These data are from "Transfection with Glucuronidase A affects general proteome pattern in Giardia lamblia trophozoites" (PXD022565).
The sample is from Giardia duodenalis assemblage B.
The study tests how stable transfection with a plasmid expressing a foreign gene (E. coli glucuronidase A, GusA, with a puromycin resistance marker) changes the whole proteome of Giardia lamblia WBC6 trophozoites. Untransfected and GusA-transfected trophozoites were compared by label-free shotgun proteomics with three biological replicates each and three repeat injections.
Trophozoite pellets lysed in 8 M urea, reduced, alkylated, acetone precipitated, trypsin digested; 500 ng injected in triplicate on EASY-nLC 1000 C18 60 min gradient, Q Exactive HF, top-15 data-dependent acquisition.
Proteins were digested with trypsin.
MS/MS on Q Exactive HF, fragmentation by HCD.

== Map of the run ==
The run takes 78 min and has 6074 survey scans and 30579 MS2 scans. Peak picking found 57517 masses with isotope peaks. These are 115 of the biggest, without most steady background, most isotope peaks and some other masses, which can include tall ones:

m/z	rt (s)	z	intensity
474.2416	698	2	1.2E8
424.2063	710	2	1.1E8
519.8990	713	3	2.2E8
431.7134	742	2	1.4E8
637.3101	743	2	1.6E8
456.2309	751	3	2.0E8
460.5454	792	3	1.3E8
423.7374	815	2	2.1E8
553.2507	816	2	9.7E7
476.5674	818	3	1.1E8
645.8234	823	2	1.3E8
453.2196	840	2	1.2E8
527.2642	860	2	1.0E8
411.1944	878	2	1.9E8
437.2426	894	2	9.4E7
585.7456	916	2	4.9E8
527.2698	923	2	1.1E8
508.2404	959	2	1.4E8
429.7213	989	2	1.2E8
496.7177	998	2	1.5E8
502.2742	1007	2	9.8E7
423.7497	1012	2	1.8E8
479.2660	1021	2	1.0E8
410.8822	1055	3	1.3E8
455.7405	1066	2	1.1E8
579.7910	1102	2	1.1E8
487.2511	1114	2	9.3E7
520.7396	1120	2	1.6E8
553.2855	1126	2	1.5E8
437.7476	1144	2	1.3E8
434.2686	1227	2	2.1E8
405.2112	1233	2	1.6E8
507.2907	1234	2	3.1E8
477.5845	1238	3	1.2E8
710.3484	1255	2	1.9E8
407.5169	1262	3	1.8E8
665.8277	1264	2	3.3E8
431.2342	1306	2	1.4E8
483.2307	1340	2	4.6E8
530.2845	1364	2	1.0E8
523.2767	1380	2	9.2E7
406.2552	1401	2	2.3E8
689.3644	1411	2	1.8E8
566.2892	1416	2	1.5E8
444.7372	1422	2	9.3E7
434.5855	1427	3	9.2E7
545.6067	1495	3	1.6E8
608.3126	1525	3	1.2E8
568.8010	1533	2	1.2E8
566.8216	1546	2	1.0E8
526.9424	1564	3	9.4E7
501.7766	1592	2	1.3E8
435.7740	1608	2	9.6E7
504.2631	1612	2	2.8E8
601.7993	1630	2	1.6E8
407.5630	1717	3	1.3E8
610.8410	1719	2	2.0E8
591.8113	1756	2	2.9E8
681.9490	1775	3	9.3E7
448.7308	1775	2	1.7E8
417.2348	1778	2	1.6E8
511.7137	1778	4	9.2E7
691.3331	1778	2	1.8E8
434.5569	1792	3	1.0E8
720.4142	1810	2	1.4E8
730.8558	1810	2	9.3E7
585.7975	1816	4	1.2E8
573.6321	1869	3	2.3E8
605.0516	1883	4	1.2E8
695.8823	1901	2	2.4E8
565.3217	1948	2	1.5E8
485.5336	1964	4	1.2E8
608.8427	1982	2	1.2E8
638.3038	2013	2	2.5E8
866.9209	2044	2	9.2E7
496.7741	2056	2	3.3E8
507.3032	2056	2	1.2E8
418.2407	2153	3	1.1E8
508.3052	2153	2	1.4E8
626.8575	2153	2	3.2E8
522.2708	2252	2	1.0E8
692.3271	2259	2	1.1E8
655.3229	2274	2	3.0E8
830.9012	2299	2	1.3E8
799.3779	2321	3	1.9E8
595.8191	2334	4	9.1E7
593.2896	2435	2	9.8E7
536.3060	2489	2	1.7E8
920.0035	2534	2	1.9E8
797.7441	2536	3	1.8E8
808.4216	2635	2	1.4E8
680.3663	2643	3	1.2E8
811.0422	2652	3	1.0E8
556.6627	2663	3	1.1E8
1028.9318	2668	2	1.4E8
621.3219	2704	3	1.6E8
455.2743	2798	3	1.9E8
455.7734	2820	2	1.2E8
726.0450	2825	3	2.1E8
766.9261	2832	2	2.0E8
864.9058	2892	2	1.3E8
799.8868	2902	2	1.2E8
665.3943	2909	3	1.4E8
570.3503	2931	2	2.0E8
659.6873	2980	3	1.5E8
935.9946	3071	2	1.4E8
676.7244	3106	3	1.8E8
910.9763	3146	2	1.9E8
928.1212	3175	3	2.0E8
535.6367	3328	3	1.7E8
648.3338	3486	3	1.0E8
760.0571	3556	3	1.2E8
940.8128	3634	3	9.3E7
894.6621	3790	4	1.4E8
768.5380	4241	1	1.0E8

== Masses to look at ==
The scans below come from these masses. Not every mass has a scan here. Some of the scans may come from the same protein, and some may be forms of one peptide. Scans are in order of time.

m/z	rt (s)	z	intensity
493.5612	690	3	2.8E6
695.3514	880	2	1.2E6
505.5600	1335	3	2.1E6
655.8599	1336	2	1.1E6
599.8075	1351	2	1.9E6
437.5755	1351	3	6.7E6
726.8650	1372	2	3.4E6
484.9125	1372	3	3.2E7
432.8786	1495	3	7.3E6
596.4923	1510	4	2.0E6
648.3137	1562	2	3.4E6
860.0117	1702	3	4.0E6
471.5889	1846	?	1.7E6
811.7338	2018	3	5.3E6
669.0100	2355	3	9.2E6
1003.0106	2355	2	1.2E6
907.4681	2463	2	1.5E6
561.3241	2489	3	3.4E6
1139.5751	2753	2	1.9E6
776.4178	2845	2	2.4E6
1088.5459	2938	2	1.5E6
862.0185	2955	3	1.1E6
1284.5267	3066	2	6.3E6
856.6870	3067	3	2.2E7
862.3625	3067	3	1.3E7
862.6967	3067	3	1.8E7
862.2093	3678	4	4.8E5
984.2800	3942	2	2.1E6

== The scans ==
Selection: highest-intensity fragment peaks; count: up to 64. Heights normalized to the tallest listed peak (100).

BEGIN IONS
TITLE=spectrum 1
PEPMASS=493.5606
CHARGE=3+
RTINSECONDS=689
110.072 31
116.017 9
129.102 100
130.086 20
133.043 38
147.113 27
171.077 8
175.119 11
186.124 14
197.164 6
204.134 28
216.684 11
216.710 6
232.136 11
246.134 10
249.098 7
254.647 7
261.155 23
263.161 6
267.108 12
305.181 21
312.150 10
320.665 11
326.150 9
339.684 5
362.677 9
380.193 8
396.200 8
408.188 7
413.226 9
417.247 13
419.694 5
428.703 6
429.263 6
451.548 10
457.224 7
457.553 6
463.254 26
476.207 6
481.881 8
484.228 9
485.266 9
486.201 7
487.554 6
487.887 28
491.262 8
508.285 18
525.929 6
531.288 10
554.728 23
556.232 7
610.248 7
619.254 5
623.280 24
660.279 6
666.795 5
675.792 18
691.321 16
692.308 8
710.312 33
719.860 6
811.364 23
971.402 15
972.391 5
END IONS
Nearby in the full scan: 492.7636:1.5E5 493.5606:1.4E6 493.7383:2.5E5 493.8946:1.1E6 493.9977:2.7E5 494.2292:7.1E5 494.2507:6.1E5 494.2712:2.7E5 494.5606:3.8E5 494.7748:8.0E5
Sequence: KLEHC[Carbamidomethyl]TSC[Carbamidomethyl]GTTGK
Match confidence: very high, 99%
Labelled peaks:
| m/z | ion |
|---|---|
| 129.102 | y1-H2O |
| 133.043 | immonium C(cam) |
| 710.312 | y7 |
| 110.072 | immonium H |
| 204.134 | y2 |
| 487.887 | parent-NH3(3+) |
| 147.113 | y1 |
| 463.254 | y5 |
| 623.280 | y6 |
| 811.364 | y8 |
| 554.728 | y10(2+) |
| 305.181 | y3 |
| 130.086 | y1-NH3 |
| 508.285 | b4 |
| 675.792 | y12(2+) |
| 971.402 | y9 |
| 186.124 | y2-H2O |
| 267.108 | internal-EH |
| 312.150 | y6(2+) |
| 246.134 | b4-NH3(2+) |
| 326.150 | b5-NH3(2+) |
| 380.193 | internal-LEH |
| 692.308 | y7-H2O |
| 491.262 | b4-NH3 |
| 486.201 | y9(2+) |
| 254.647 | b4(2+) |
| 610.248 | y11-H2O(2+) |
| 249.098 | internal-EH-H2O |
| 428.703 | b7(2+) |
| 487.554 | parent-H2O(3+) |
| 666.795 | b12(2+) |
| 419.694 | b7-H2O(2+) |
| 619.254 | y11(2+) |

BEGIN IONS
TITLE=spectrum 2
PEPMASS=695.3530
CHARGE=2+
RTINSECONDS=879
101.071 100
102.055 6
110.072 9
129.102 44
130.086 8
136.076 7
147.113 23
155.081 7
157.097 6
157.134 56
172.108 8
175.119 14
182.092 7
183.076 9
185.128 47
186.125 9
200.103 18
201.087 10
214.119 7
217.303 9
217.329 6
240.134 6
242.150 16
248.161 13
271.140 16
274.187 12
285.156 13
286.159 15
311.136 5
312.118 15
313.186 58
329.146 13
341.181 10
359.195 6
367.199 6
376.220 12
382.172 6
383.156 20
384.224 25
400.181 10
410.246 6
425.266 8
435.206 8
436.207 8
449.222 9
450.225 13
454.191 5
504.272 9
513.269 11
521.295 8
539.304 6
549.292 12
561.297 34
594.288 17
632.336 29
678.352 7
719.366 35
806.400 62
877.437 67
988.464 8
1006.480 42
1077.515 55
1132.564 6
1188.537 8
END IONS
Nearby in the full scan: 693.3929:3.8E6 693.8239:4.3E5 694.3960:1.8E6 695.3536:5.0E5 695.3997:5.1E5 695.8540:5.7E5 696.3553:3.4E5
Sequence: ALQAEASSAGQQTK
Match confidence: very high, 99%
Labelled peaks:
| m/z | ion |
|---|---|
| 101.071 | immonium Q |
| 877.437 | y9 |
| 806.400 | y8 |
| 313.186 | b3 |
| 157.134 | a2 |
| 1077.515 | y11 |
| 185.128 | b2 |
| 129.102 | y1-H2O |
| 1006.480 | y10 |
| 719.366 | y7 |
| 561.297 | y5 |
| 632.336 | y6 |
| 384.224 | b4 |
| 147.113 | y1 |
| 200.103 | internal-QA |
| 594.288 | y12-H2O(2+) |
| 242.150 | internal-LQ |
| 329.146 | internal-QAE |
| 248.161 | y2 |
| 376.220 | y3 |
| 513.269 | b5 |
| 400.181 | internal-QAEA |
| 201.087 | internal-AE |
| 504.272 | y4 |
| 183.076 | internal-AE-H2O |
| 172.108 | internal-QA-CO |
| 130.086 | y1-NH3 |
| 988.464 | y10-H2O |
| 1188.537 | y12-NH3 |
| 102.055 | immonium E |
| 359.195 | y3-NH3 |
| 367.199 | b4-NH3 |
| 311.136 | internal-QAE-H2O |

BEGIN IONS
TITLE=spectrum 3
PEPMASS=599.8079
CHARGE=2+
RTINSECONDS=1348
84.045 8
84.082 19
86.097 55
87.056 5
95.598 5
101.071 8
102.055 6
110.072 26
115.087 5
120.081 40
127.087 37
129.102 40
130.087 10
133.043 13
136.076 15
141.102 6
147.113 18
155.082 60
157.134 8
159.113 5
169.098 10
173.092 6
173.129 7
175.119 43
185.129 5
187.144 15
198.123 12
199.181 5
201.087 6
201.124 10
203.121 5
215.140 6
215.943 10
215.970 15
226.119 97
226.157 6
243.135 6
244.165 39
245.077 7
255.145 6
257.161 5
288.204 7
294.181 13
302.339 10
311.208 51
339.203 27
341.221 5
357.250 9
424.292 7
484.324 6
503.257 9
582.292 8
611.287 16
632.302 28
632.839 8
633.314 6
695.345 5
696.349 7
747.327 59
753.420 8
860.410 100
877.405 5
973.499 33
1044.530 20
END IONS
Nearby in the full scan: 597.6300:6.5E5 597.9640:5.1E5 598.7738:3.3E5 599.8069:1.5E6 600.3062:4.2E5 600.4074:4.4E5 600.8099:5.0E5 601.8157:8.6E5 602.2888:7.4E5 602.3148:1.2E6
Sequence: GPAIIDEQAER
Match confidence: very high, 99%
Labelled peaks:
| m/z | ion |
|---|---|
| 860.410 | y7 |
| 226.119 | b3 |
| 155.082 | b2 |
| 747.327 | y6 |
| 86.097 | immonium L/I |
| 311.208 | a4 |
| 175.119 | y1 |
| 127.087 | a2 |
| 973.499 | y8 |
| 632.302 | y5 |
| 339.203 | b4 |
| 1044.530 | y9 |
| 198.123 | a3 |
| 169.098 | internal-PA |
| 503.257 | y4 |
| 84.045 | immonium E-H2O |
| 101.071 | immonium Q |
| 157.134 | internal-AI-CO |
| 696.349 | b7 |
| 245.077 | internal-DE |
| 201.087 | internal-AE |
| 102.055 | immonium E |
| 173.092 | internal-AE-CO |
| 141.102 | internal-PA-CO |
| 185.129 | internal-AI |

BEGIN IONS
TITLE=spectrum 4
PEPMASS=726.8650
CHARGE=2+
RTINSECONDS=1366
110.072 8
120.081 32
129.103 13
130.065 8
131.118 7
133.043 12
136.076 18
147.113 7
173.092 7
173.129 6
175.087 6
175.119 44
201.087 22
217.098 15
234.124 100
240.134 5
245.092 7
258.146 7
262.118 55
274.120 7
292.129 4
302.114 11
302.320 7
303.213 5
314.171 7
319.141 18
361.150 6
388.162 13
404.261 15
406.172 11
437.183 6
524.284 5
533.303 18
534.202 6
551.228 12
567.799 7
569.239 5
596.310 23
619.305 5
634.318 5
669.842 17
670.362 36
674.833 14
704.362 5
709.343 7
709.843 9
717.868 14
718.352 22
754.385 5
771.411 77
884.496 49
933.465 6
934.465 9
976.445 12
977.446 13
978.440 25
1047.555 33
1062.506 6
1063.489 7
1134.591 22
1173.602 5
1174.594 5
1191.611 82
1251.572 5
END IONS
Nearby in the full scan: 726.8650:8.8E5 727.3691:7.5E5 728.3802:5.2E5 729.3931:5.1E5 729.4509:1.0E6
Sequence: NFGSYITHETKR
Match confidence: very high, 99%
From: Dynein light chain (QR46_1238, A0A132NXD3)
Labelled peaks:
| m/z | ion |
|---|---|
| 234.124 | a2 |
| 1191.611 | y10 |
| 771.411 | y6 |
| 262.118 | b2 |
| 884.496 | y7 |
| 175.119 | y1 |
| 670.362 | y5 |
| 1047.555 | y8 |
| 120.081 | immonium F |
| 596.310 | y10(2+) |
| 718.352 | parent-NH3(2+) |
| 1134.591 | y9 |
| 319.141 | b3 |
| 533.303 | y4 |
| 136.076 | immonium Y |
| 669.842 | y11(2+) |
| 404.261 | y3 |
| 388.162 | b4-H2O |
| 551.228 | b5-H2O |
| 302.114 | b3-NH3 |
| 406.172 | b4 |
| 110.072 | immonium H |
| 274.120 | internal-FGS-H2O |
| 245.092 | b2-NH3 |
| 567.799 | y9(2+) |
| 524.284 | y8(2+) |
| 569.239 | b5 |
| 754.385 | y6-NH3 |
| 1174.594 | y10-NH3 |
| 1173.602 | y10-H2O |
| 303.213 | y2 |
| 292.129 | internal-FGS |

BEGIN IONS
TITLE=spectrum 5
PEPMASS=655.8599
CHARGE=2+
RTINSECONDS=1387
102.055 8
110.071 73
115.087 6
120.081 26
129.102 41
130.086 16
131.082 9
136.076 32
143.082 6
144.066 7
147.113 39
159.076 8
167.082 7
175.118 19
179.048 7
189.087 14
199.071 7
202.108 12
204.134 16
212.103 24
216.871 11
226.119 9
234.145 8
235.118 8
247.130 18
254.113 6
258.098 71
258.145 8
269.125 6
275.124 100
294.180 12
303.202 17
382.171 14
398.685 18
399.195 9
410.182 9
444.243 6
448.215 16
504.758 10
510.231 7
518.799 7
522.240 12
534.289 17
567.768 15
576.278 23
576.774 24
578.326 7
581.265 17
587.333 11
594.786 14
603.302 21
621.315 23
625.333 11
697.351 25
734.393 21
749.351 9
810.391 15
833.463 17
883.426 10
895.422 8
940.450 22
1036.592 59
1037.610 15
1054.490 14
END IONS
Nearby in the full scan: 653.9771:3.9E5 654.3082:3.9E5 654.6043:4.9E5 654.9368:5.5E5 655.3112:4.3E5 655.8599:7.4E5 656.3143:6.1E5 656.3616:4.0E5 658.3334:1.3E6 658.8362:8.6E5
Sequence: HHPTWHVIVGK
Match confidence: very high, 99%
From: Dynein light chain (QR46_1238, A0A132NXD3)
Labelled peaks:
| m/z | ion |
|---|---|
| 275.124 | b2 |
| 110.071 | immonium H |
| 1036.592 | y9 |
| 129.102 | y1-H2O |
| 147.113 | y1 |
| 621.315 | internal-PTWHV |
| 734.393 | internal-PTWHVI |
| 398.685 | b6(2+) |
| 247.130 | a2 |
| 303.202 | y3 |
| 130.086 | y1-NH3 |
| 204.134 | y2 |
| 448.215 | b7(2+) |
| 587.333 | y10(2+) |
| 504.758 | b8(2+) |
| 895.422 | b7 |
| 578.326 | y10-H2O(2+) |
| 518.799 | y9(2+) |

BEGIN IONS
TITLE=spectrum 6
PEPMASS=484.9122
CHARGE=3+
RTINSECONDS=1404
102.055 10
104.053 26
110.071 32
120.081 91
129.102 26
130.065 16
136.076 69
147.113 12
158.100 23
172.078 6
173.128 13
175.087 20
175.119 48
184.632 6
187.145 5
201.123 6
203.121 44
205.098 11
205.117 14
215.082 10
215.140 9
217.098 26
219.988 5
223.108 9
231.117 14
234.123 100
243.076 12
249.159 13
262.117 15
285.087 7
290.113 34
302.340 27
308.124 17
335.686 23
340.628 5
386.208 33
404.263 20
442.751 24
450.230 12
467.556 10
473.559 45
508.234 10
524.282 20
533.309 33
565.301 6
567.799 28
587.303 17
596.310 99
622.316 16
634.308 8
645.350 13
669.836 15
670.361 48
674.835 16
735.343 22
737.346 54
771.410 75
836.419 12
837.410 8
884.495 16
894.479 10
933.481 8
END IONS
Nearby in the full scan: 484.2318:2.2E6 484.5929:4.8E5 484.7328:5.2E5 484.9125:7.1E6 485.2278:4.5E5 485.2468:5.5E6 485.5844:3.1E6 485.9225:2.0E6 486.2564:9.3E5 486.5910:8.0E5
The same neutral mass as scan 4, at another charge. Recurring here: scan 4's y3, y4, y5, y6, y7, y8(2+), y9(2+) and y10(2+).
Sequence: NFGSYITHETKR
Match confidence: very high, 99%
From: Dynein light chain (QR46_1238, A0A132NXD3)
Labelled peaks:
| m/z | ion |
|---|---|
| 234.123 | a2 |
| 596.310 | y10(2+) |
| 120.081 | immonium F |
| 771.410 | y6 |
| 136.076 | immonium Y |
| 175.119 | y1 |
| 670.361 | y5 |
| 290.113 | internal-GSY-H2O |
| 533.309 | y4 |
| 386.208 | y6(2+) |
| 110.071 | immonium H |
| 567.799 | y9(2+) |
| 442.751 | y7(2+) |
| 335.686 | y5(2+) |
| 404.263 | y3 |
| 524.282 | y8(2+) |
| 308.124 | internal-GSY |
| 587.303 | y10-H2O(2+) |
| 884.495 | y7 |
| 262.117 | b2 |
| 205.098 | internal-FG |
| 102.055 | immonium E |
| 215.140 | internal-IT |
| 187.145 | internal-IT-CO |

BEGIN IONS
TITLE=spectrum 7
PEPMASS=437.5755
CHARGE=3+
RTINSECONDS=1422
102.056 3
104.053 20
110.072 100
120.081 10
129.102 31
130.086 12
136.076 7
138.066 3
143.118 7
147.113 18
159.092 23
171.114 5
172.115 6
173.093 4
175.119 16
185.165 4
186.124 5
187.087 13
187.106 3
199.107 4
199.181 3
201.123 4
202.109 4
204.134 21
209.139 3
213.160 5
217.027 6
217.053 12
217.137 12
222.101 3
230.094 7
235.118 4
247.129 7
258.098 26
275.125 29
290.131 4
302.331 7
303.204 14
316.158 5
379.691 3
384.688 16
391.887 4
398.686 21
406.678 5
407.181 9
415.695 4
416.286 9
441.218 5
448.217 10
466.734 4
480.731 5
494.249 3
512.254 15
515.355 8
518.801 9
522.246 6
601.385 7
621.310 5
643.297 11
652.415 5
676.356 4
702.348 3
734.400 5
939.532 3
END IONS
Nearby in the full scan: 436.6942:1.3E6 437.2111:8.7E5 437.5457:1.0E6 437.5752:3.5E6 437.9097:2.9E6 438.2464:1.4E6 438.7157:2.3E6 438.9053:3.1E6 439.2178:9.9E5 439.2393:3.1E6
The same neutral mass as scan 5, at another charge. The peaks in common include that scan's b2, b6(2+), b7(2+), y1, y2, y3 and y9(2+).
Sequence: HHPTWHVIVGK
Match confidence: very high, 99%
From: Dynein light chain (QR46_1238, A0A132NXD3)
Labelled peaks:
| m/z | ion |
|---|---|
| 110.072 | immonium H |
| 129.102 | y1-H2O |
| 275.125 | b2 |
| 159.092 | immonium W |
| 204.134 | y2 |
| 398.686 | b6(2+) |
| 147.113 | y1 |
| 303.204 | y3 |
| 130.086 | y1-NH3 |
| 448.217 | b7(2+) |
| 416.286 | y4 |
| 518.801 | y9(2+) |
| 515.355 | y5 |
| 247.129 | a2 |
| 522.246 | internal-HPTW |
| 171.114 | internal-PT-CO |
| 213.160 | internal-VI |
| 652.415 | y6 |
| 186.124 | y2-H2O |
| 734.400 | internal-PTWHVI |
| 621.310 | internal-PTWHV |
| 185.165 | internal-VI-CO |
| 391.887 | y10(3+) |
| 235.118 | internal-HP |
| 199.107 | internal-PT |
| 939.532 | y8 |
| 187.106 | y2-NH3 |
| 138.066 | b2(2+) |

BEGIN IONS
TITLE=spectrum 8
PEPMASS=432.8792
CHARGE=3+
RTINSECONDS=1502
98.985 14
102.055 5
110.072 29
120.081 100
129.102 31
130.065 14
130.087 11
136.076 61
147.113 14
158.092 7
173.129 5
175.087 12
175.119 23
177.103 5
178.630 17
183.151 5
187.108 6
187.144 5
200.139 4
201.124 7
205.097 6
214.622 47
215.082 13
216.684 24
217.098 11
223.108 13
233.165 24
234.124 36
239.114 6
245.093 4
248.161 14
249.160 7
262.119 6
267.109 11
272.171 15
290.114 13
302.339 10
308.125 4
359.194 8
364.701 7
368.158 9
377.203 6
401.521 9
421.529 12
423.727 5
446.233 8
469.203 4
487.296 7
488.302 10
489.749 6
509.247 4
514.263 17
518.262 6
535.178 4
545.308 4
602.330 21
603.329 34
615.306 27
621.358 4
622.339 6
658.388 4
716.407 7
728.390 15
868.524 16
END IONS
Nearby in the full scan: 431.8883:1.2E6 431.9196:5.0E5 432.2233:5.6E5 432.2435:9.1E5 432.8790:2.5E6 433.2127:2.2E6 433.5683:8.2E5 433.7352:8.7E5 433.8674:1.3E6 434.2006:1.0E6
Against scan 6, the neutral mass is about 156.10 Da lighter. Shared peaks include that scan's b2. Shifted by that mass: that scan's y3 to 248.161 (y2 here), y4 to 377.203 (y3 here), y5 to 514.263 (y4 here), y6 to 615.306 (y5 here), y7 to 728.390 (y6 here).
Sequence: NFGSYITHETK
Match confidence: very high, 99%
From: Dynein light chain (QR46_1238, A0A132NXD3)
Labelled peaks:
| m/z | ion |
|---|---|
| 120.081 | immonium F |
| 136.076 | immonium Y |
| 234.124 | a2 |
| 129.102 | y1-H2O |
| 110.072 | immonium H |
| 615.306 | y5 |
| 514.263 | y4 |
| 728.390 | y6 |
| 147.113 | y1 |
| 248.161 | y2 |
| 290.114 | internal-GSY-H2O |
| 267.109 | internal-HE |
| 130.087 | y1-NH3 |
| 368.158 | internal-THE |
| 359.194 | y3-H2O |
| 446.233 | y7(2+) |
| 364.701 | y6(2+) |
| 377.203 | y3 |
| 489.749 | y8(2+) |
| 239.114 | internal-TH |
| 205.097 | internal-FG |
| 518.262 | y9(2+) |
| 262.119 | b2 |
| 177.103 | internal-FG-CO |
| 102.055 | immonium E |
| 469.203 | internal-THET |
| 245.093 | b2-NH3 |
| 308.125 | internal-GSY |
| 509.247 | y9-H2O(2+) |

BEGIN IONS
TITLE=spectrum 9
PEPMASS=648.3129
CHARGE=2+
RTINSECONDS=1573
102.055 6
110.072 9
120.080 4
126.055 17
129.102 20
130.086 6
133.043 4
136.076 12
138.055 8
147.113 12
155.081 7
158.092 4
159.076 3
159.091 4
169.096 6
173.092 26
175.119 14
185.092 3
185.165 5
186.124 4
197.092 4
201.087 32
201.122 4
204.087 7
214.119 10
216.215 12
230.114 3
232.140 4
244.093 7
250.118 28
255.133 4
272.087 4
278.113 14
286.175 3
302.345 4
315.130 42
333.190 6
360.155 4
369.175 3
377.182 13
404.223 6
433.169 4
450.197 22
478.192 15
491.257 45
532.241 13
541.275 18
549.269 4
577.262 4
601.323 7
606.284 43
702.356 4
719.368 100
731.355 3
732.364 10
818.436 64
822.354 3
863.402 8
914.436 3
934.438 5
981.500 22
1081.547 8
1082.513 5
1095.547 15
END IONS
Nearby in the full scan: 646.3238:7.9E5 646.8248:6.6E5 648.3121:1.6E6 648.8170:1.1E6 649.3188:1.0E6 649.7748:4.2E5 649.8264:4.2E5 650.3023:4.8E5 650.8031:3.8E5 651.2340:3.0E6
Sequence: AENYVLDSATGR
Match confidence: very high, 99%
Labelled peaks:
| m/z | ion |
|---|---|
| 719.368 | y7 |
| 818.436 | y8 |
| 491.257 | y5 |
| 606.284 | y6 |
| 315.130 | b3 |
| 201.087 | b2 |
| 250.118 | internal-NY-CO |
| 173.092 | a2 |
| 981.500 | y9 |
| 450.197 | a4 |
| 1095.547 | y10 |
| 478.192 | b4 |
| 278.113 | internal-NY |
| 175.119 | y1 |
| 377.182 | internal-NYV |
| 136.076 | immonium Y |
| 244.093 | internal-EN |
| 102.055 | immonium E |
| 404.223 | y4 |
| 333.190 | y3 |
| 232.140 | y2 |
| 549.269 | a5 |
| 577.262 | b5 |
| 158.092 | y1-NH3 |
| 230.114 | internal-ATG |
| 159.076 | internal-SA |

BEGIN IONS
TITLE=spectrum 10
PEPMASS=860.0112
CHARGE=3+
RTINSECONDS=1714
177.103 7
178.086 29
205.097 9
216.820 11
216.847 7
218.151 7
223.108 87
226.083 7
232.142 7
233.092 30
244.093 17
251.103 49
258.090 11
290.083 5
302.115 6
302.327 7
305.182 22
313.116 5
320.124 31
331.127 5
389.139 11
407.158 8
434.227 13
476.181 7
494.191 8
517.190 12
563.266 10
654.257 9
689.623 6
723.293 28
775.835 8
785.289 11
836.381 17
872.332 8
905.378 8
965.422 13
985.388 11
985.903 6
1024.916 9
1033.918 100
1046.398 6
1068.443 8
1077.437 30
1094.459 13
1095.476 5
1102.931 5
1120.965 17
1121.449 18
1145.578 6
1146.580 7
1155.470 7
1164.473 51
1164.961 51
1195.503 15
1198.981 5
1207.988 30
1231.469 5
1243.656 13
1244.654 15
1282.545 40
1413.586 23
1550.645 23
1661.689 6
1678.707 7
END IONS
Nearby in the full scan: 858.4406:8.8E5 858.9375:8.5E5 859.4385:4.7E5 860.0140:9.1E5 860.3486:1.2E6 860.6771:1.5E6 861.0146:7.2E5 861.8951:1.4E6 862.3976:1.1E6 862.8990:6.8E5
Sequence: YSSSSPC[Carbamidomethyl]MQHMSTEELC[Carbamidomethyl]EESAK
Match confidence: very high, 99%
Labelled peaks:
| m/z | ion |
|---|---|
| 1033.918 | y17(2+) |
| 223.108 | a2 |
| 1164.473 | y20(2+) |
| 251.103 | b2 |
| 1282.545 | y11 |
| 320.124 | b3-H2O |
| 233.092 | b2-H2O |
| 1207.988 | y21(2+) |
| 1077.437 | y18(2+) |
| 723.293 | y6 |
| 1550.645 | y13 |
| 1413.586 | y12 |
| 305.182 | y3 |
| 836.381 | y7 |
| 1120.965 | y19(2+) |
| 1195.503 | y10 |
| 1094.459 | y9 |
| 965.422 | y8 |
| 434.227 | y4 |
| 517.190 | internal-PC[Carbamidomethyl]MQ |
| 258.090 | internal-PC[Carbamidomethyl] |
| 785.289 | internal-PC[Carbamidomethyl]MQHM |
| 985.388 | y16(2+) |
| 563.266 | y5 |
| 1024.916 | y17-H2O(2+) |
| 407.158 | b4-H2O |
| 905.378 | y15(2+) |
| 775.835 | y13(2+) |
| 494.191 | b5-H2O |
| 1068.443 | y18-H2O(2+) |
| 218.151 | y2 |
| 1678.707 | y14 |
| 1155.470 | y20-H2O(2+) |
| 1661.689 | y14-NH3 |
| 290.083 | internal-C[Carbamidomethyl]E |
| 1198.981 | y21-H2O(2+) |

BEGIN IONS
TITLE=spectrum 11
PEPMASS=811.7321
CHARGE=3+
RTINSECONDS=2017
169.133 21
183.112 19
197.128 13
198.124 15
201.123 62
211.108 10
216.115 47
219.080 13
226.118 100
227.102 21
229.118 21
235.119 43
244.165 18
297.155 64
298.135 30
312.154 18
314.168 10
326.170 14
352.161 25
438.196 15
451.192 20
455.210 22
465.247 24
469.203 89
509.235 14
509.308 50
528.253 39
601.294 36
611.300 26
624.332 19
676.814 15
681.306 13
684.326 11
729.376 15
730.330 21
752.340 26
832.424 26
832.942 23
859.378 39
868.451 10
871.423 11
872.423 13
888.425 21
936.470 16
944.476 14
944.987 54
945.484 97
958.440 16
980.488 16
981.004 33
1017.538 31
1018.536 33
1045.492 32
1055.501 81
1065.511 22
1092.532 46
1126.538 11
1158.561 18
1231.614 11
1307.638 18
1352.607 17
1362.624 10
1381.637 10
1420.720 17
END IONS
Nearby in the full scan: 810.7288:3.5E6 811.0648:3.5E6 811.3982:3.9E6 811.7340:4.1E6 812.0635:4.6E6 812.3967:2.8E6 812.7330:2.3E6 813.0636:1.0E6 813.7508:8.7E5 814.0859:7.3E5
Sequence: EVTGSALSTSASLHPPTASAVPHSE
Match confidence: high, 90%
Labelled peaks:
| m/z | ion |
|---|---|
| 945.484 | y19(2+) M+1 |
| 469.203 | y4 |
| 201.123 | a2 |
| 944.987 | y19(2+) |
| 1092.532 | y11 |
| 229.118 | b2 |
| 888.425 | y18(2+) |
| 451.192 | y4-H2O |
| 312.154 | b3-H2O |
| 1420.720 | b15-H2O |
| 980.488 | y20(2+) |
| 211.108 | b2-H2O |

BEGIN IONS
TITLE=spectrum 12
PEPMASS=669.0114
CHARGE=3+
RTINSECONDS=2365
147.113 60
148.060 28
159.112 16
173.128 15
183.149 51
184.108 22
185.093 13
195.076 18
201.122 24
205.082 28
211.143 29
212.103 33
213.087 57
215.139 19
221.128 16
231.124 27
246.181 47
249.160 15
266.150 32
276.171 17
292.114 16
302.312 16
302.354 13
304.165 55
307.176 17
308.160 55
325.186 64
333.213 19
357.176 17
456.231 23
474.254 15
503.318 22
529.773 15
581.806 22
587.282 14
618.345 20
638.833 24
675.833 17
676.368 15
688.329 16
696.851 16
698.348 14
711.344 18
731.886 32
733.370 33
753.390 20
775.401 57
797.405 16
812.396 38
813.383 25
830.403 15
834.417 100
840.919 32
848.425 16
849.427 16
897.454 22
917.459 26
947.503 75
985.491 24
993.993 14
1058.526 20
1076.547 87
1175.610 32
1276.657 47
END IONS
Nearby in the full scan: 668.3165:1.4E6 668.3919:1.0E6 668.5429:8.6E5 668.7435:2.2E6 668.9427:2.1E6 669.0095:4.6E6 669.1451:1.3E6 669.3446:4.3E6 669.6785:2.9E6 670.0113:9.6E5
Sequence: NPIMSSVTVELTDDKEVK
Match confidence: very high, 99%
Labelled peaks:
| m/z | ion |
|---|---|
| 834.417 | y7 |
| 1076.547 | y9 |
| 947.503 | y8 |
| 325.186 | b3 |
| 147.113 | y1 |
| 775.401 | y14(2+) |
| 308.160 | b3-NH3 |
| 183.149 | internal-PI-CO |
| 246.181 | y2 |
| 1276.657 | y11 |
| 812.396 | b8-H2O |
| 212.103 | b2 |
| 733.370 | y6 |
| 1175.610 | y10 |
| 731.886 | y13(2+) |
| 840.919 | y15(2+) |
| 211.143 | internal-PI |
| 813.383 | b8-NH3 |
| 638.833 | y11(2+) |
| 201.122 | internal-VT |
| 456.231 | b4 |
| 503.318 | y4 |
| 184.108 | a2 |
| 897.454 | y16(2+) |
| 1058.526 | b10 |
| 618.345 | y5 |
| 215.139 | internal-LT |
| 711.344 | b7-H2O |
| 195.076 | b2-NH3 |
| 307.176 | b3-H2O |
| 529.773 | y9-H2O(2+) |
| 173.128 | internal-VT-CO |
| 830.403 | b8 |
| 474.254 | y8(2+) |

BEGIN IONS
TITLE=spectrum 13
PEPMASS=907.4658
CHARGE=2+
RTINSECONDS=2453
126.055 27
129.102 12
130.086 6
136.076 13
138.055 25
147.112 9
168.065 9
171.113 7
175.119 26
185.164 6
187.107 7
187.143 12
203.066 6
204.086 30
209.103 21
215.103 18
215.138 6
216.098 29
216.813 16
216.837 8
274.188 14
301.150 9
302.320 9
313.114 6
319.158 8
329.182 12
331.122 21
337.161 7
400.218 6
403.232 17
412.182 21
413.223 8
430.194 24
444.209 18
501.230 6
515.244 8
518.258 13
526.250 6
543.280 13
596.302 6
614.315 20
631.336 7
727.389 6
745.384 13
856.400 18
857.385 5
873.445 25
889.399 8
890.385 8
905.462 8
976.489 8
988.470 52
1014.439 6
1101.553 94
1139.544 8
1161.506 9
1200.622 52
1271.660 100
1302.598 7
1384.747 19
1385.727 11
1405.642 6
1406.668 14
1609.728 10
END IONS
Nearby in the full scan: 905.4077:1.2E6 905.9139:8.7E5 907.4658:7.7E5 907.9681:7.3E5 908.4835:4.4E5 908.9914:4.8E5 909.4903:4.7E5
Sequence: VDSQIAVLDQNIDEVR
Match confidence: very high, 99%
Labelled peaks:
| m/z | ion |
|---|---|
| 1271.660 | y11 |
| 1101.553 | y9 |
| 988.470 | y8 |
| 1200.622 | y10 |
| 216.098 | internal-SQ |
| 175.119 | y1 |
| 873.445 | y7 |
| 430.194 | b4 |
| 412.182 | b4-H2O |
| 331.122 | internal-DSQ |
| 614.315 | b6 |
| 1384.747 | y12 |
| 215.103 | b2 |
| 444.209 | internal-DSQI |
| 403.232 | y3 |
| 274.188 | y2 |
| 745.384 | y6 |
| 518.258 | y4 |
| 543.280 | b5 |
| 329.182 | internal-SQI |
| 187.107 | a2 |
| 631.336 | y5 |
| 171.113 | internal-AV |
| 313.114 | internal-DSQ-H2O |
| 203.066 | internal-DS |
| 501.230 | y4-NH3 |
| 596.302 | b6-H2O |
| 400.218 | internal-SQIA |
| 526.250 | b5-NH3 |

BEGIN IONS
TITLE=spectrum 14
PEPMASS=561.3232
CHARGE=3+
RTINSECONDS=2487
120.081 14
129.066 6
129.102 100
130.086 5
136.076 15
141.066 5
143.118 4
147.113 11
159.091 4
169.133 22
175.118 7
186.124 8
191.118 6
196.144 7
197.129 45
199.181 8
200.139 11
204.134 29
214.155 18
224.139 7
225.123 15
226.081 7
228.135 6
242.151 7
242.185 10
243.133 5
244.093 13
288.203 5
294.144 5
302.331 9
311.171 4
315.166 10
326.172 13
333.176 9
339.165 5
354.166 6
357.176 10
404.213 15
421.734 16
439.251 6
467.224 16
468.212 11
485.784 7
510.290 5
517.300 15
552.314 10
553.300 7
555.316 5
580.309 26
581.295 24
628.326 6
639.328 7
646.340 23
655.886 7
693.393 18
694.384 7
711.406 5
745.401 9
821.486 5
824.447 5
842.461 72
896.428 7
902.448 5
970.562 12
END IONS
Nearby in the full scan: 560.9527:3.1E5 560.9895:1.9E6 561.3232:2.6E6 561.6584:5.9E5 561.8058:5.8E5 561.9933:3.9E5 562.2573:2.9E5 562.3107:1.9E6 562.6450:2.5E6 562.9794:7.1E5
Sequence: QLENILKPVELAEGK via the M+1 peak
Match confidence: very high, 99%
Labelled peaks:
| m/z | ion |
|---|---|
| 129.102 | y1-H2O |
| 842.461 | y8 |
| 197.129 | internal-PV |
| 204.134 | y2 |
| 580.309 | b5-H2O |
| 581.295 | b5-NH3 |
| 646.340 | y6 |
| 169.133 | internal-PV-CO |
| 214.155 | a2 |
| 693.393 | b6-H2O |
| 421.734 | y8(2+) |
| 467.224 | b4-H2O |
| 404.213 | y4 |
| 517.300 | y5 |
| 225.123 | b2-NH3 |
| 326.172 | internal-PVE |
| 244.093 | internal-EN |
| 970.562 | y9 |
| 147.113 | y1 |
| 468.212 | b4-NH3 |
| 200.139 | internal-NI-CO |
| 315.166 | y3-H2O |
| 357.176 | internal-LEN |
| 242.185 | internal-LK |
| 333.176 | y3 |
| 745.401 | y7 |
| 186.124 | y2-H2O |
| 485.784 | y9(2+) |
| 655.886 | y12(2+) |
| 242.151 | b2 |
| 224.139 | b2-H2O |
| 694.384 | b6-NH3 |
| 226.081 | internal-EN-H2O |
| 228.135 | internal-NI |
| 628.326 | y6-H2O |
| 354.166 | b3-NH3 |
| 824.447 | y8-H2O |
| 510.290 | internal-PVELA |
| 130.086 | y1-NH3 |
| 339.165 | internal-LEN-H2O |
| 821.486 | b7-H2O |
| 711.406 | b6 |
| 243.133 | internal-LE |
| 555.316 | parent-NH3(3+) |

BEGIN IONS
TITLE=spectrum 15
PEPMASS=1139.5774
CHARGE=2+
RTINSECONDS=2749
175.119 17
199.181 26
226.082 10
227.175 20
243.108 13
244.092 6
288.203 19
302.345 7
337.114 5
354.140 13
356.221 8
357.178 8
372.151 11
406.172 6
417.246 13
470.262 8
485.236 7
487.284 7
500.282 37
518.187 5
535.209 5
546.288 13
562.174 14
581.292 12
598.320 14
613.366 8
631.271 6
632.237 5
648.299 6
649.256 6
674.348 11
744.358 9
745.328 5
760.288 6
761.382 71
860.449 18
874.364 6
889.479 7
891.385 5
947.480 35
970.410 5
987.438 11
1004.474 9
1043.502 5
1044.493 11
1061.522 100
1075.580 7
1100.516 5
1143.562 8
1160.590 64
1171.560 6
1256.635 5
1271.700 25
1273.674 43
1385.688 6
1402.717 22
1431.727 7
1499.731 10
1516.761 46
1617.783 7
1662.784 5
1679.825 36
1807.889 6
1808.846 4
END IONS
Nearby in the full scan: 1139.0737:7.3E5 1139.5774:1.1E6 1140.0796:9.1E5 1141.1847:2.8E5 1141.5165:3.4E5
Sequence: LIENQYNELVNSVSQEELR via the M+1 peak
Match confidence: very high, 99%
Labelled peaks:
| m/z | ion |
|---|---|
| 1061.522 | y9 |
| 761.382 | b6 |
| 1160.590 | y10 |
| 1516.761 | b13 |
| 1273.674 | y11 |
| 1679.825 | y14 |
| 947.480 | y8 |
| 199.181 | a2 |
| 1402.717 | y12 |
| 227.175 | b2 |
| 288.203 | y2 |
| 860.449 | y7 |
| 175.119 | y1 |
| 598.320 | b5 |
| 546.288 | y4 |
| 417.246 | y3 |
| 243.108 | internal-NQ |
| 354.140 | internal-ENQ-H2O |
| 581.292 | b5-NH3 |
| 987.438 | b8-NH3 |
| 674.348 | y5 |
| 372.151 | internal-ENQ |
| 1044.493 | y9-NH3 |
| 226.082 | internal-EN-H2O |
| 1499.731 | b13-NH3 |
| 1004.474 | b8 |
| 744.358 | b6-NH3 |
| 356.221 | b3 |
| 470.262 | b4 |
| 1143.562 | y10-NH3 |
| 357.178 | internal-IEN |
| 485.236 | internal-IENQ |
| 244.092 | internal-EN |
| 406.172 | internal-NQY |
| 1385.688 | y12-NH3 |
| 1807.889 | y15 |
| 1043.502 | y9-H2O |
| 1662.784 | y14-NH3 |
| 1100.516 | b9-NH3 |

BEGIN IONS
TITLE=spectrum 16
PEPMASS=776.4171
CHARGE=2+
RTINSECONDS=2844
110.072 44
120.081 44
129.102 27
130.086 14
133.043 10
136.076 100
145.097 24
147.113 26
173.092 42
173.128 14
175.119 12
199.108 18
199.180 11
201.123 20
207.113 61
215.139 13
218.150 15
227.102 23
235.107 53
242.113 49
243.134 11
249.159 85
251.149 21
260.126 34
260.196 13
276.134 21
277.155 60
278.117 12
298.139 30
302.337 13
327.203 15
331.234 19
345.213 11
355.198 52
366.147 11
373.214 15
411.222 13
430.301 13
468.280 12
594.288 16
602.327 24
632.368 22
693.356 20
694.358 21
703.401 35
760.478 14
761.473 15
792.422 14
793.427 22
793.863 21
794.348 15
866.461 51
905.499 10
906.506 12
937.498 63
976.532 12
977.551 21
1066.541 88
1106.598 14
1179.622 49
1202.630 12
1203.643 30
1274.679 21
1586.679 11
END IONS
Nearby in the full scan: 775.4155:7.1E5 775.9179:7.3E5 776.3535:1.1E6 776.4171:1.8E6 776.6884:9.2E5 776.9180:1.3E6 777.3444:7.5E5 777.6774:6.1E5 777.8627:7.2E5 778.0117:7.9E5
Sequence: TASLLEAYASDVALK
Match confidence: very high, 99%
Labelled peaks:
| m/z | ion |
|---|---|
| 136.076 | immonium Y |
| 1066.541 | y10 |
| 937.498 | y9 |
| 207.113 | internal-AY-CO |
| 235.107 | internal-AY |
| 355.198 | b4-H2O |
| 866.461 | y8 |
| 242.113 | b3-H2O |
| 1179.622 | y11 |
| 173.092 | b2 |
| 703.401 | y7 |
| 260.126 | b3 |
| 129.102 | y1-H2O |
| 147.113 | y1 |
| 145.097 | a2 |
| 632.368 | y6 |
| 1274.679 | y12-H2O |
| 201.123 | internal-SL |
| 331.234 | y3 |
| 373.214 | b4 |
| 130.086 | y1-NH3 |
| 173.128 | internal-SL-CO |
| 430.301 | y4 |
| 215.139 | internal-LE-CO |
| 260.196 | y2 |
| 468.280 | b5-H2O |
| 243.134 | internal-LE |
| 345.213 | a4 |

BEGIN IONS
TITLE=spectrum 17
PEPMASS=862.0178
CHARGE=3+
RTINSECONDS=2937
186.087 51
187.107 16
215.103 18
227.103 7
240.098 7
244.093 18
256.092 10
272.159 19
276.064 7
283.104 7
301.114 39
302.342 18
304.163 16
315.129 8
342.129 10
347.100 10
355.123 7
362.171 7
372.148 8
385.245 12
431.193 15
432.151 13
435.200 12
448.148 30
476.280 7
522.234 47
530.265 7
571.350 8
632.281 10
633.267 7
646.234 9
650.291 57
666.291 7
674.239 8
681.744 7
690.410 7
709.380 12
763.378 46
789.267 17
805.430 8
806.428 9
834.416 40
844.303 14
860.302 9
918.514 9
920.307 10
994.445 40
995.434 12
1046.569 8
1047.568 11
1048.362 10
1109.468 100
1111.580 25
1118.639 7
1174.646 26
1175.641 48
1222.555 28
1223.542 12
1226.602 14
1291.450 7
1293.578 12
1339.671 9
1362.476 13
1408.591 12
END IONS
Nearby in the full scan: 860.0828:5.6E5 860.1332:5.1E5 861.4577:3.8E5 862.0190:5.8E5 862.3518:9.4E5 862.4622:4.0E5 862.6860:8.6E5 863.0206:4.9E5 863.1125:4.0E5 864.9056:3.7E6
Sequence: NADM[Oxidation]PEDMQQDAIDC[Carbamidomethyl]AIQSMER
Match confidence: very high, 98%
From: Dynein light chain (QR46_1238, A0A132NXD3)
Labelled peaks:
| m/z | ion |
|---|---|
| 1109.468 | y9 |
| 650.291 | y5 |
| 186.087 | b2 |
| 522.234 | y4 |
| 763.378 | y6 |
| 994.445 | y8 |
| 834.416 | y7 |
| 301.114 | b3 |
| 448.148 | b4 |
| 1222.555 | y10 |
| 244.093 | internal-QD |
| 789.267 | b7 |
| 304.163 | y2 |
| 1362.476 | b12 |
| 1408.591 | y12 |
| 435.200 | y3 |
| 1293.578 | y11 |
| 632.281 | y5-H2O |
| 1048.362 | b9 |
| 920.307 | b8 |
| 342.129 | internal-PED |
| 347.100 | internal-DC[Carbamidomethyl]A |
| 372.148 | internal-QQD |
| 674.239 | b6 |
| 315.129 | internal-QDA |
| 633.267 | y5-NH3 |
| 283.104 | b3-H2O |
| 1291.450 | b11 |
| 227.103 | internal-PE |
| 276.064 | internal-DC[Carbamidomethyl] |

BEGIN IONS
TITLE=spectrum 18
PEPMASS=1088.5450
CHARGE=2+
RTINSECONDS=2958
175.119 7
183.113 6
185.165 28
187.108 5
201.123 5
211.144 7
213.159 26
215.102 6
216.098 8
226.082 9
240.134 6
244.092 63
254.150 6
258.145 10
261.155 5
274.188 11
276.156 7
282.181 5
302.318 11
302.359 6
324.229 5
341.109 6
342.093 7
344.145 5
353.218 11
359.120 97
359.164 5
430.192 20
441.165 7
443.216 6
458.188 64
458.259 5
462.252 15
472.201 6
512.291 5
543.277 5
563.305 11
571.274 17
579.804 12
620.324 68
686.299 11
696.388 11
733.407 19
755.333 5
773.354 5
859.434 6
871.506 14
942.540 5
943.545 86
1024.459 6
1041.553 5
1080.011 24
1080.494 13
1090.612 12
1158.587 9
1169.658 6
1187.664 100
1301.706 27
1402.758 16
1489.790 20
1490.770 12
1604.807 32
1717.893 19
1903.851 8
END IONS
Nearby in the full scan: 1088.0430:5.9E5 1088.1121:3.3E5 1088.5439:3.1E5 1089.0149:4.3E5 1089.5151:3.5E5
Sequence: NEDVIDSTNPFPLIGTSVEK via the M+1 peak
Match confidence: very high, 99%
Labelled peaks:
| m/z | ion |
|---|---|
| 1187.664 | y11 |
| 359.120 | b3 |
| 943.545 | y9 |
| 620.324 | y6 |
| 458.188 | b4 |
| 244.092 | b2 |
| 1604.807 | y15 |
| 185.165 | internal-VI-CO |
| 1301.706 | y12 |
| 213.159 | internal-VI |
| 430.192 | a4 |
| 1489.790 | y14 |
| 733.407 | y7 |
| 1717.893 | y16 |
| 571.274 | b5 |
| 1402.758 | y13 |
| 462.252 | y4 |
| 1090.612 | y10 |
| 686.299 | b6 |
| 563.305 | y5 |
| 258.145 | y2-H2O |
| 226.082 | b2-H2O |
| 216.098 | a2 |
| 276.156 | y2 |
| 441.165 | b4-NH3 |
| 211.144 | internal-PL |
| 342.093 | b3-NH3 |
| 341.109 | b3-H2O |
| 215.102 | internal-DV |
| 443.216 | internal-DVID |
| 1169.658 | y11-H2O |
| 543.277 | a5 |
| 344.145 | internal-EDV |
| 187.108 | internal-SV |
| 324.229 | internal-PLI |

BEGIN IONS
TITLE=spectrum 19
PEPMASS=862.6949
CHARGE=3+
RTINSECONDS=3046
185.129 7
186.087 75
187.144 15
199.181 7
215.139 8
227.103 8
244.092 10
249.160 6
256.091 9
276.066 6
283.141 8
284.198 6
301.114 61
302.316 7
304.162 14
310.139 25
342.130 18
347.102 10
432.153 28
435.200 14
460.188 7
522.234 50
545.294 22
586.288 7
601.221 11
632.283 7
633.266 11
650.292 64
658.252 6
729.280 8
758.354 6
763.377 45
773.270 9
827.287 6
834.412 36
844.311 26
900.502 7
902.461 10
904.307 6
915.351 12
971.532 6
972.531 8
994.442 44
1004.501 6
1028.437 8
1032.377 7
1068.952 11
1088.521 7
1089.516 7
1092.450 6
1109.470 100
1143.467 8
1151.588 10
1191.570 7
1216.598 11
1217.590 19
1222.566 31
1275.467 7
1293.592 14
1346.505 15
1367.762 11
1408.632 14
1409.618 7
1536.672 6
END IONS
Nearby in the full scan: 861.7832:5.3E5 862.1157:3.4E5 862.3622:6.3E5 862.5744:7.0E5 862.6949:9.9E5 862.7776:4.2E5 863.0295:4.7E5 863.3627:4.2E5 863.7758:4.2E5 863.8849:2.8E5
Sequence: NADMPEDM[Oxidation]QQDAIDC[Carbamidomethyl]AIQSMER via the M+2 peak
Match confidence: high, 90%
From: Dynein light chain (QR46_1238, A0A132NXD3)
Labelled peaks:
| m/z | ion |
|---|---|
| 1109.470 | y9 |
| 186.087 | b2 |
| 650.292 | y5 |
| 301.114 | b3 |
| 522.234 | y4 |
| 763.377 | y6 |
| 994.442 | y8 |
| 834.412 | y7 |
| 1222.566 | y10 |
| 432.153 | b4 |
| 342.130 | internal-PED |
| 1293.592 | y11 |
| 304.162 | y2 |
| 1408.632 | y12 |
| 435.200 | y3 |
| 633.266 | y5-NH3 |
| 347.102 | internal-DC[Carbamidomethyl]A |
| 244.092 | internal-QD |
| 773.270 | b7 |
| 227.103 | internal-PE |
| 1028.437 | y17(2+) |
| 460.188 | internal-AIDC[Carbamidomethyl] |
| 632.283 | y5-H2O |
| 185.129 | internal-AI |
| 276.066 | internal-DC[Carbamidomethyl] |
| 658.252 | b6 |
| 1092.450 | y9-NH3 |
| 1536.672 | y13 |

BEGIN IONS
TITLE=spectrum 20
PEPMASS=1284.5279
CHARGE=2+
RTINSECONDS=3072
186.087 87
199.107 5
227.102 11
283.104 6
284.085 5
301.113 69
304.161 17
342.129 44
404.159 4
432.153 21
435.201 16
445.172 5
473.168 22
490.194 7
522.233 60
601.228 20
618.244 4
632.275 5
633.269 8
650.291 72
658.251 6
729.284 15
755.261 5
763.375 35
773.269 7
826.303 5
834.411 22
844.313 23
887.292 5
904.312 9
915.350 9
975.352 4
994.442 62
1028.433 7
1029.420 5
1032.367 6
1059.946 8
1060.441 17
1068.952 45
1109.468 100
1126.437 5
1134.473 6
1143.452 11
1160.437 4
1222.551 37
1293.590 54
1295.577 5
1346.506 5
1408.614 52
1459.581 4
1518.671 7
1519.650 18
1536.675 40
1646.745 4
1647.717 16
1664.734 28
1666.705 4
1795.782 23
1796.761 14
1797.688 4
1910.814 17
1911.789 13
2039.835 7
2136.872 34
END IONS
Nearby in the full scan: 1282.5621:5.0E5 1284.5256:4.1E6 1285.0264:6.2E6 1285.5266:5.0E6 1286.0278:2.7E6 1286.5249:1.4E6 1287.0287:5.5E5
Against scan 17, this peptide measures about 15.99 Da lighter. Recurring here: that scan's y5, y6, y7, y8, y9, y10, y11 and y12. Shifted by that mass: that scan's b4 to 432.153, b6 to 658.251, b7 to 773.269, b8 to 904.312, b9 to 1032.367.
Sequence: NADMPEDMQQDAIDC[Carbamidomethyl]AIQSMER
Match confidence: very high, 99%
From: Dynein light chain (QR46_1238, A0A132NXD3)
Labelled peaks:
| m/z | ion |
|---|---|
| 1109.468 | y9 |
| 186.087 | b2 |
| 650.291 | y5 |
| 301.113 | b3 |
| 994.442 | y8 |
| 522.233 | y4 |
| 1293.590 | y11 |
| 1408.614 | y12 |
| 1068.952 | y18(2+) |
| 342.129 | internal-PED |
| 1536.675 | y13 |
| 1222.551 | y10 |
| 763.375 | y6 |
| 1664.734 | y14 |
| 1795.782 | y15 |
| 473.168 | internal-DMPE |
| 834.411 | y7 |
| 432.153 | b4 |
| 601.228 | internal-PEDMQ |
| 1519.650 | y13-NH3 |
| 1060.441 | y18-NH3(2+) |
| 1910.814 | y16 |
| 304.161 | y2 |
| 1647.717 | y14-NH3 |
| 435.201 | y3 |
| 729.284 | internal-PEDMQQ |
| 227.102 | internal-PE |
| 904.312 | b8 |
| 633.269 | y5-NH3 |
| 1059.946 | y18-H2O(2+) |
| 773.269 | b7 |
| 1518.671 | y13-H2O |
| 2039.835 | y17 |
| 283.104 | b3-H2O |
| 1032.367 | b9 |
| 1134.473 | y19(2+) |
| 658.251 | b6 |
| 284.085 | b3-NH3 |
| 199.107 | internal-PE-CO |
| 1346.506 | b12 |
| 632.275 | y5-H2O |
| 755.261 | b7-H2O |
| 887.292 | b8-NH3 |
| 1459.581 | b13 |
| 1160.437 | b10 |
| 404.159 | a4 |

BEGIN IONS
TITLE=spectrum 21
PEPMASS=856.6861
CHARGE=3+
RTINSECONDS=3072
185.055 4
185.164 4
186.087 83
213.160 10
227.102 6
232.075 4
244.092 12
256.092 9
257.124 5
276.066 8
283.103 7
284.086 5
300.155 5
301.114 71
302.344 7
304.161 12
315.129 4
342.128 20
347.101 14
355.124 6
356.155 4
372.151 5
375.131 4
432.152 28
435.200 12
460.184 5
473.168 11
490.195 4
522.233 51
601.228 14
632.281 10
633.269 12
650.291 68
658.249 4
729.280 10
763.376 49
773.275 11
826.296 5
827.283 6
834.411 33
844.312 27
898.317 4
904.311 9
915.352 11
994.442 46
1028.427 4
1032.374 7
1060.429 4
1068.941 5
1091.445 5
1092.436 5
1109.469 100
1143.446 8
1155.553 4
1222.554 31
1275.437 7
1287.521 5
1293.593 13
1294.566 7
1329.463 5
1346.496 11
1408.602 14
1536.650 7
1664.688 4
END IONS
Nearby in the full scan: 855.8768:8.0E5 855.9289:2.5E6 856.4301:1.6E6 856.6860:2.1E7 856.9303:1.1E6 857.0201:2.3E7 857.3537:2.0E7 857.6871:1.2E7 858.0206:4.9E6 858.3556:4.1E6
The same neutral mass as scan 20, in a different charge state and at about the same time. The peaks in common include that scan's y5, y6, y7, y8, y9, y10, y11 and y18(2+).
Sequence: NADMPEDMQQDAIDC[Carbamidomethyl]AIQSMER
Match confidence: very high, 99%
From: Dynein light chain (QR46_1238, A0A132NXD3)
Labelled peaks:
| m/z | ion |
|---|---|
| 1109.469 | y9 |
| 186.087 | b2 |
| 301.114 | b3 |
| 650.291 | y5 |
| 522.233 | y4 |
| 763.376 | y6 |
| 994.442 | y8 |
| 834.411 | y7 |
| 1222.554 | y10 |
| 432.152 | b4 |
| 342.128 | internal-PED |
| 601.228 | internal-PEDMQ |
| 347.101 | internal-DC[Carbamidomethyl]A |
| 1293.593 | y11 |
| 435.200 | y3 |
| 304.161 | y2 |
| 633.269 | y5-NH3 |
| 244.092 | internal-QD |
| 773.275 | b7 |
| 473.168 | internal-DMPE |
| 1346.496 | b12 |
| 632.281 | y5-H2O |
| 904.311 | b8 |
| 276.066 | internal-DC[Carbamidomethyl] |
| 283.103 | b3-H2O |
| 1032.374 | b9 |
| 227.102 | internal-PE |
| 1068.941 | y18(2+) |
| 1092.436 | y9-NH3 |
| 1329.463 | b12-NH3 |
| 460.184 | internal-AIDC[Carbamidomethyl] |
| 372.151 | internal-QQD |
| 300.155 | internal-DAI |
| 257.124 | internal-QQ |
| 284.086 | b3-NH3 |
| 232.075 | internal-C[Carbamidomethyl]A |
| 658.249 | b6 |
| 1060.429 | y18-NH3(2+) |
| 315.129 | internal-QDA |
| 375.131 | internal-DMQ |

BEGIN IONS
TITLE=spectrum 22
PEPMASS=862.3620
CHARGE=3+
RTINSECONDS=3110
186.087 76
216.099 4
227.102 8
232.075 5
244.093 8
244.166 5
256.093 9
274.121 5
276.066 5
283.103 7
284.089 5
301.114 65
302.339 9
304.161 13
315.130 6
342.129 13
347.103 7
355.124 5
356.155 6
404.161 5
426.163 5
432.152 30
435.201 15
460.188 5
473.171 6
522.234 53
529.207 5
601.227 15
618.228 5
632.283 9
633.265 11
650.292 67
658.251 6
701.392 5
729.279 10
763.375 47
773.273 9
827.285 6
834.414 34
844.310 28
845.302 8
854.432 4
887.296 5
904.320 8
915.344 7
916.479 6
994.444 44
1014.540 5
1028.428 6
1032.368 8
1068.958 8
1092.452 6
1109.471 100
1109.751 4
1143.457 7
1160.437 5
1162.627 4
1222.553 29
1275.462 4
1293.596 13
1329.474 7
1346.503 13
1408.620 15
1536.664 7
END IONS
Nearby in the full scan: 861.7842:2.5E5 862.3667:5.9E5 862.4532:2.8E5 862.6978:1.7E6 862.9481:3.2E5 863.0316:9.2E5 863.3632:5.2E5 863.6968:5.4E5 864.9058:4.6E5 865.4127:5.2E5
Sequence: NADMPEDM[Oxidation]QQDAIDC[Carbamidomethyl]AIQSMER via the M+1 peak
Match confidence: high, 90%
From: Dynein light chain (QR46_1238, A0A132NXD3)
Labelled peaks:
| m/z | ion |
|---|---|
| 1109.471 | y9 |
| 186.087 | b2 |
| 650.292 | y5 |
| 301.114 | b3 |
| 522.234 | y4 |
| 763.375 | y6 |
| 994.444 | y8 |
| 834.414 | y7 |
| 432.152 | b4 |
| 1222.553 | y10 |
| 435.201 | y3 |
| 1408.620 | y12 |
| 342.129 | internal-PED |
| 1293.596 | y11 |
| 304.161 | y2 |
| 633.265 | y5-NH3 |
| 773.273 | b7 |
| 632.283 | y5-H2O |
| 244.093 | internal-QD |
| 227.102 | internal-PE |
| 347.103 | internal-DC[Carbamidomethyl]A |
| 283.103 | b3-H2O |
| 1536.664 | y13 |
| 1028.428 | y17(2+) |
| 473.171 | internal-DMPE |
| 1092.452 | y9-NH3 |
| 315.130 | internal-QDA |
| 658.251 | b6 |
| 276.066 | internal-DC[Carbamidomethyl] |
| 232.075 | internal-C[Carbamidomethyl]A |
| 404.161 | a4 |
| 460.188 | internal-AIDC[Carbamidomethyl] |
| 284.089 | b3-NH3 |
| 529.207 | b5 |
| 216.099 | internal-QS |

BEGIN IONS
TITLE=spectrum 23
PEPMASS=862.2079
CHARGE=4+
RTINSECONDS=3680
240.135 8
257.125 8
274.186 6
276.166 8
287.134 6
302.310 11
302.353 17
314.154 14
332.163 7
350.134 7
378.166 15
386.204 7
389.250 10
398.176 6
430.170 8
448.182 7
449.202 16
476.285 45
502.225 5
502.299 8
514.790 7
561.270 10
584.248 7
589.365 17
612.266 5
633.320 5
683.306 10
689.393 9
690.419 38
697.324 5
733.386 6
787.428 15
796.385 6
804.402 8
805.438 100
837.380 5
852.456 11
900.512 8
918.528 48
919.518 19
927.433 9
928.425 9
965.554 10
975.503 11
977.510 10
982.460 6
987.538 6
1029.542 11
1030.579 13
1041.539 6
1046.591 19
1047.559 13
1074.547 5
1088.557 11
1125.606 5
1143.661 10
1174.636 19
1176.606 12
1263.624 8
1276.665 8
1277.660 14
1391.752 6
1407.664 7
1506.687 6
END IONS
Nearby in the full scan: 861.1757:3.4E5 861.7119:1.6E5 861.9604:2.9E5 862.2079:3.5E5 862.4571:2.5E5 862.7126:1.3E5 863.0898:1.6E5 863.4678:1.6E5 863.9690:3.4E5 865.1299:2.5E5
Sequence: VDYAYALMEKPISIKDVFSVGAQIDTISITR via the M+2 peak
Match confidence: very high, 99%
Labelled peaks:
| m/z | ion |
|---|---|
| 805.438 | y7 |
| 918.528 | y8 |
| 476.285 | y4 |
| 690.419 | y6 |
| 1046.591 | y9 |
| 1174.636 | y11 |
| 589.365 | y5 |
| 449.202 | b4 |
| 787.428 | y7-H2O |
| 378.166 | b3 |
| 1029.542 | y9-NH3 |
| 852.456 | y16-H2O(2+) |
| 683.306 | b6 |
| 389.250 | y3 |
| 927.433 | b8 |
| 900.512 | y8-H2O |
| 257.125 | internal-GAQ |
| 1263.624 | b11-H2O |
| 276.166 | y2 |
| 350.134 | internal-DYA |
| 514.790 | y9-H2O(2+) |
| 796.385 | b7 |
| 612.266 | b5 |

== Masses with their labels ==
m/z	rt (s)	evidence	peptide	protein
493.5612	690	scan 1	KLEHC[Carbamidomethyl]TSC[Carbamidomethyl]GTTGK	-
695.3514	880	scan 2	ALQAEASSAGQQTK	-
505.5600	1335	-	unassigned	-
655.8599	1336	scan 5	HHPTWHVIVGK	Dynein light chain (A0A132NXD3)
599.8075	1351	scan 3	GPAIIDEQAER	-
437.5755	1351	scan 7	HHPTWHVIVGK	Dynein light chain (A0A132NXD3)
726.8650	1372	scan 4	NFGSYITHETKR	Dynein light chain (A0A132NXD3)
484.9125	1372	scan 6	NFGSYITHETKR	Dynein light chain (A0A132NXD3)
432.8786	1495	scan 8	NFGSYITHETK	Dynein light chain (A0A132NXD3)
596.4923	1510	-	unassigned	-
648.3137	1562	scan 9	AENYVLDSATGR	-
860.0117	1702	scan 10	YSSSSPC[Carbamidomethyl]MQHMSTEELC[Carbamidomethyl]EESAK	-
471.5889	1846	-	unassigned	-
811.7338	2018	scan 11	EVTGSALSTSASLHPPTASAVPHSE	-
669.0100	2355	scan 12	NPIMSSVTVELTDDKEVK	-
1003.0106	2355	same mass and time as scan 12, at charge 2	NPIMSSVTVELTDDKEVK	-
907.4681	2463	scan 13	VDSQIAVLDQNIDEVR	-
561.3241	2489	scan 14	QLENILKPVELAEGK via the M+1 peak	-
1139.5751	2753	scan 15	LIENQYNELVNSVSQEELR via the M+1 peak	-
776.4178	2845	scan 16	TASLLEAYASDVALK	-
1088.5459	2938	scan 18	NEDVIDSTNPFPLIGTSVEK via the M+1 peak	-
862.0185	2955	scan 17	NADM[Oxidation]PEDMQQDAIDC[Carbamidomethyl]AIQSMER	Dynein light chain (A0A132NXD3)
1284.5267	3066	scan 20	NADMPEDMQQDAIDC[Carbamidomethyl]AIQSMER	Dynein light chain (A0A132NXD3)
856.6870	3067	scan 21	NADMPEDMQQDAIDC[Carbamidomethyl]AIQSMER	Dynein light chain (A0A132NXD3)
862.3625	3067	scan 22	NADMPEDM[Oxidation]QQDAIDC[Carbamidomethyl]AIQSMER via the M+1 peak	Dynein light chain (A0A132NXD3)
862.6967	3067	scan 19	NADMPEDM[Oxidation]QQDAIDC[Carbamidomethyl]AIQSMER via the M+2 peak	Dynein light chain (A0A132NXD3)
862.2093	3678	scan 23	VDYAYALMEKPISIKDVFSVGAQIDTISITR via the M+2 peak	-
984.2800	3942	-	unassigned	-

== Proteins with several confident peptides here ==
- Scans 4, 5, 6, 7, 8, 17, 19, 20, 21 and 22: 4 peptides of Dynein light chain (QR46_1238, A0A132NXD3). These scans cover residues 10-31 and 50-72 of its 89 residues.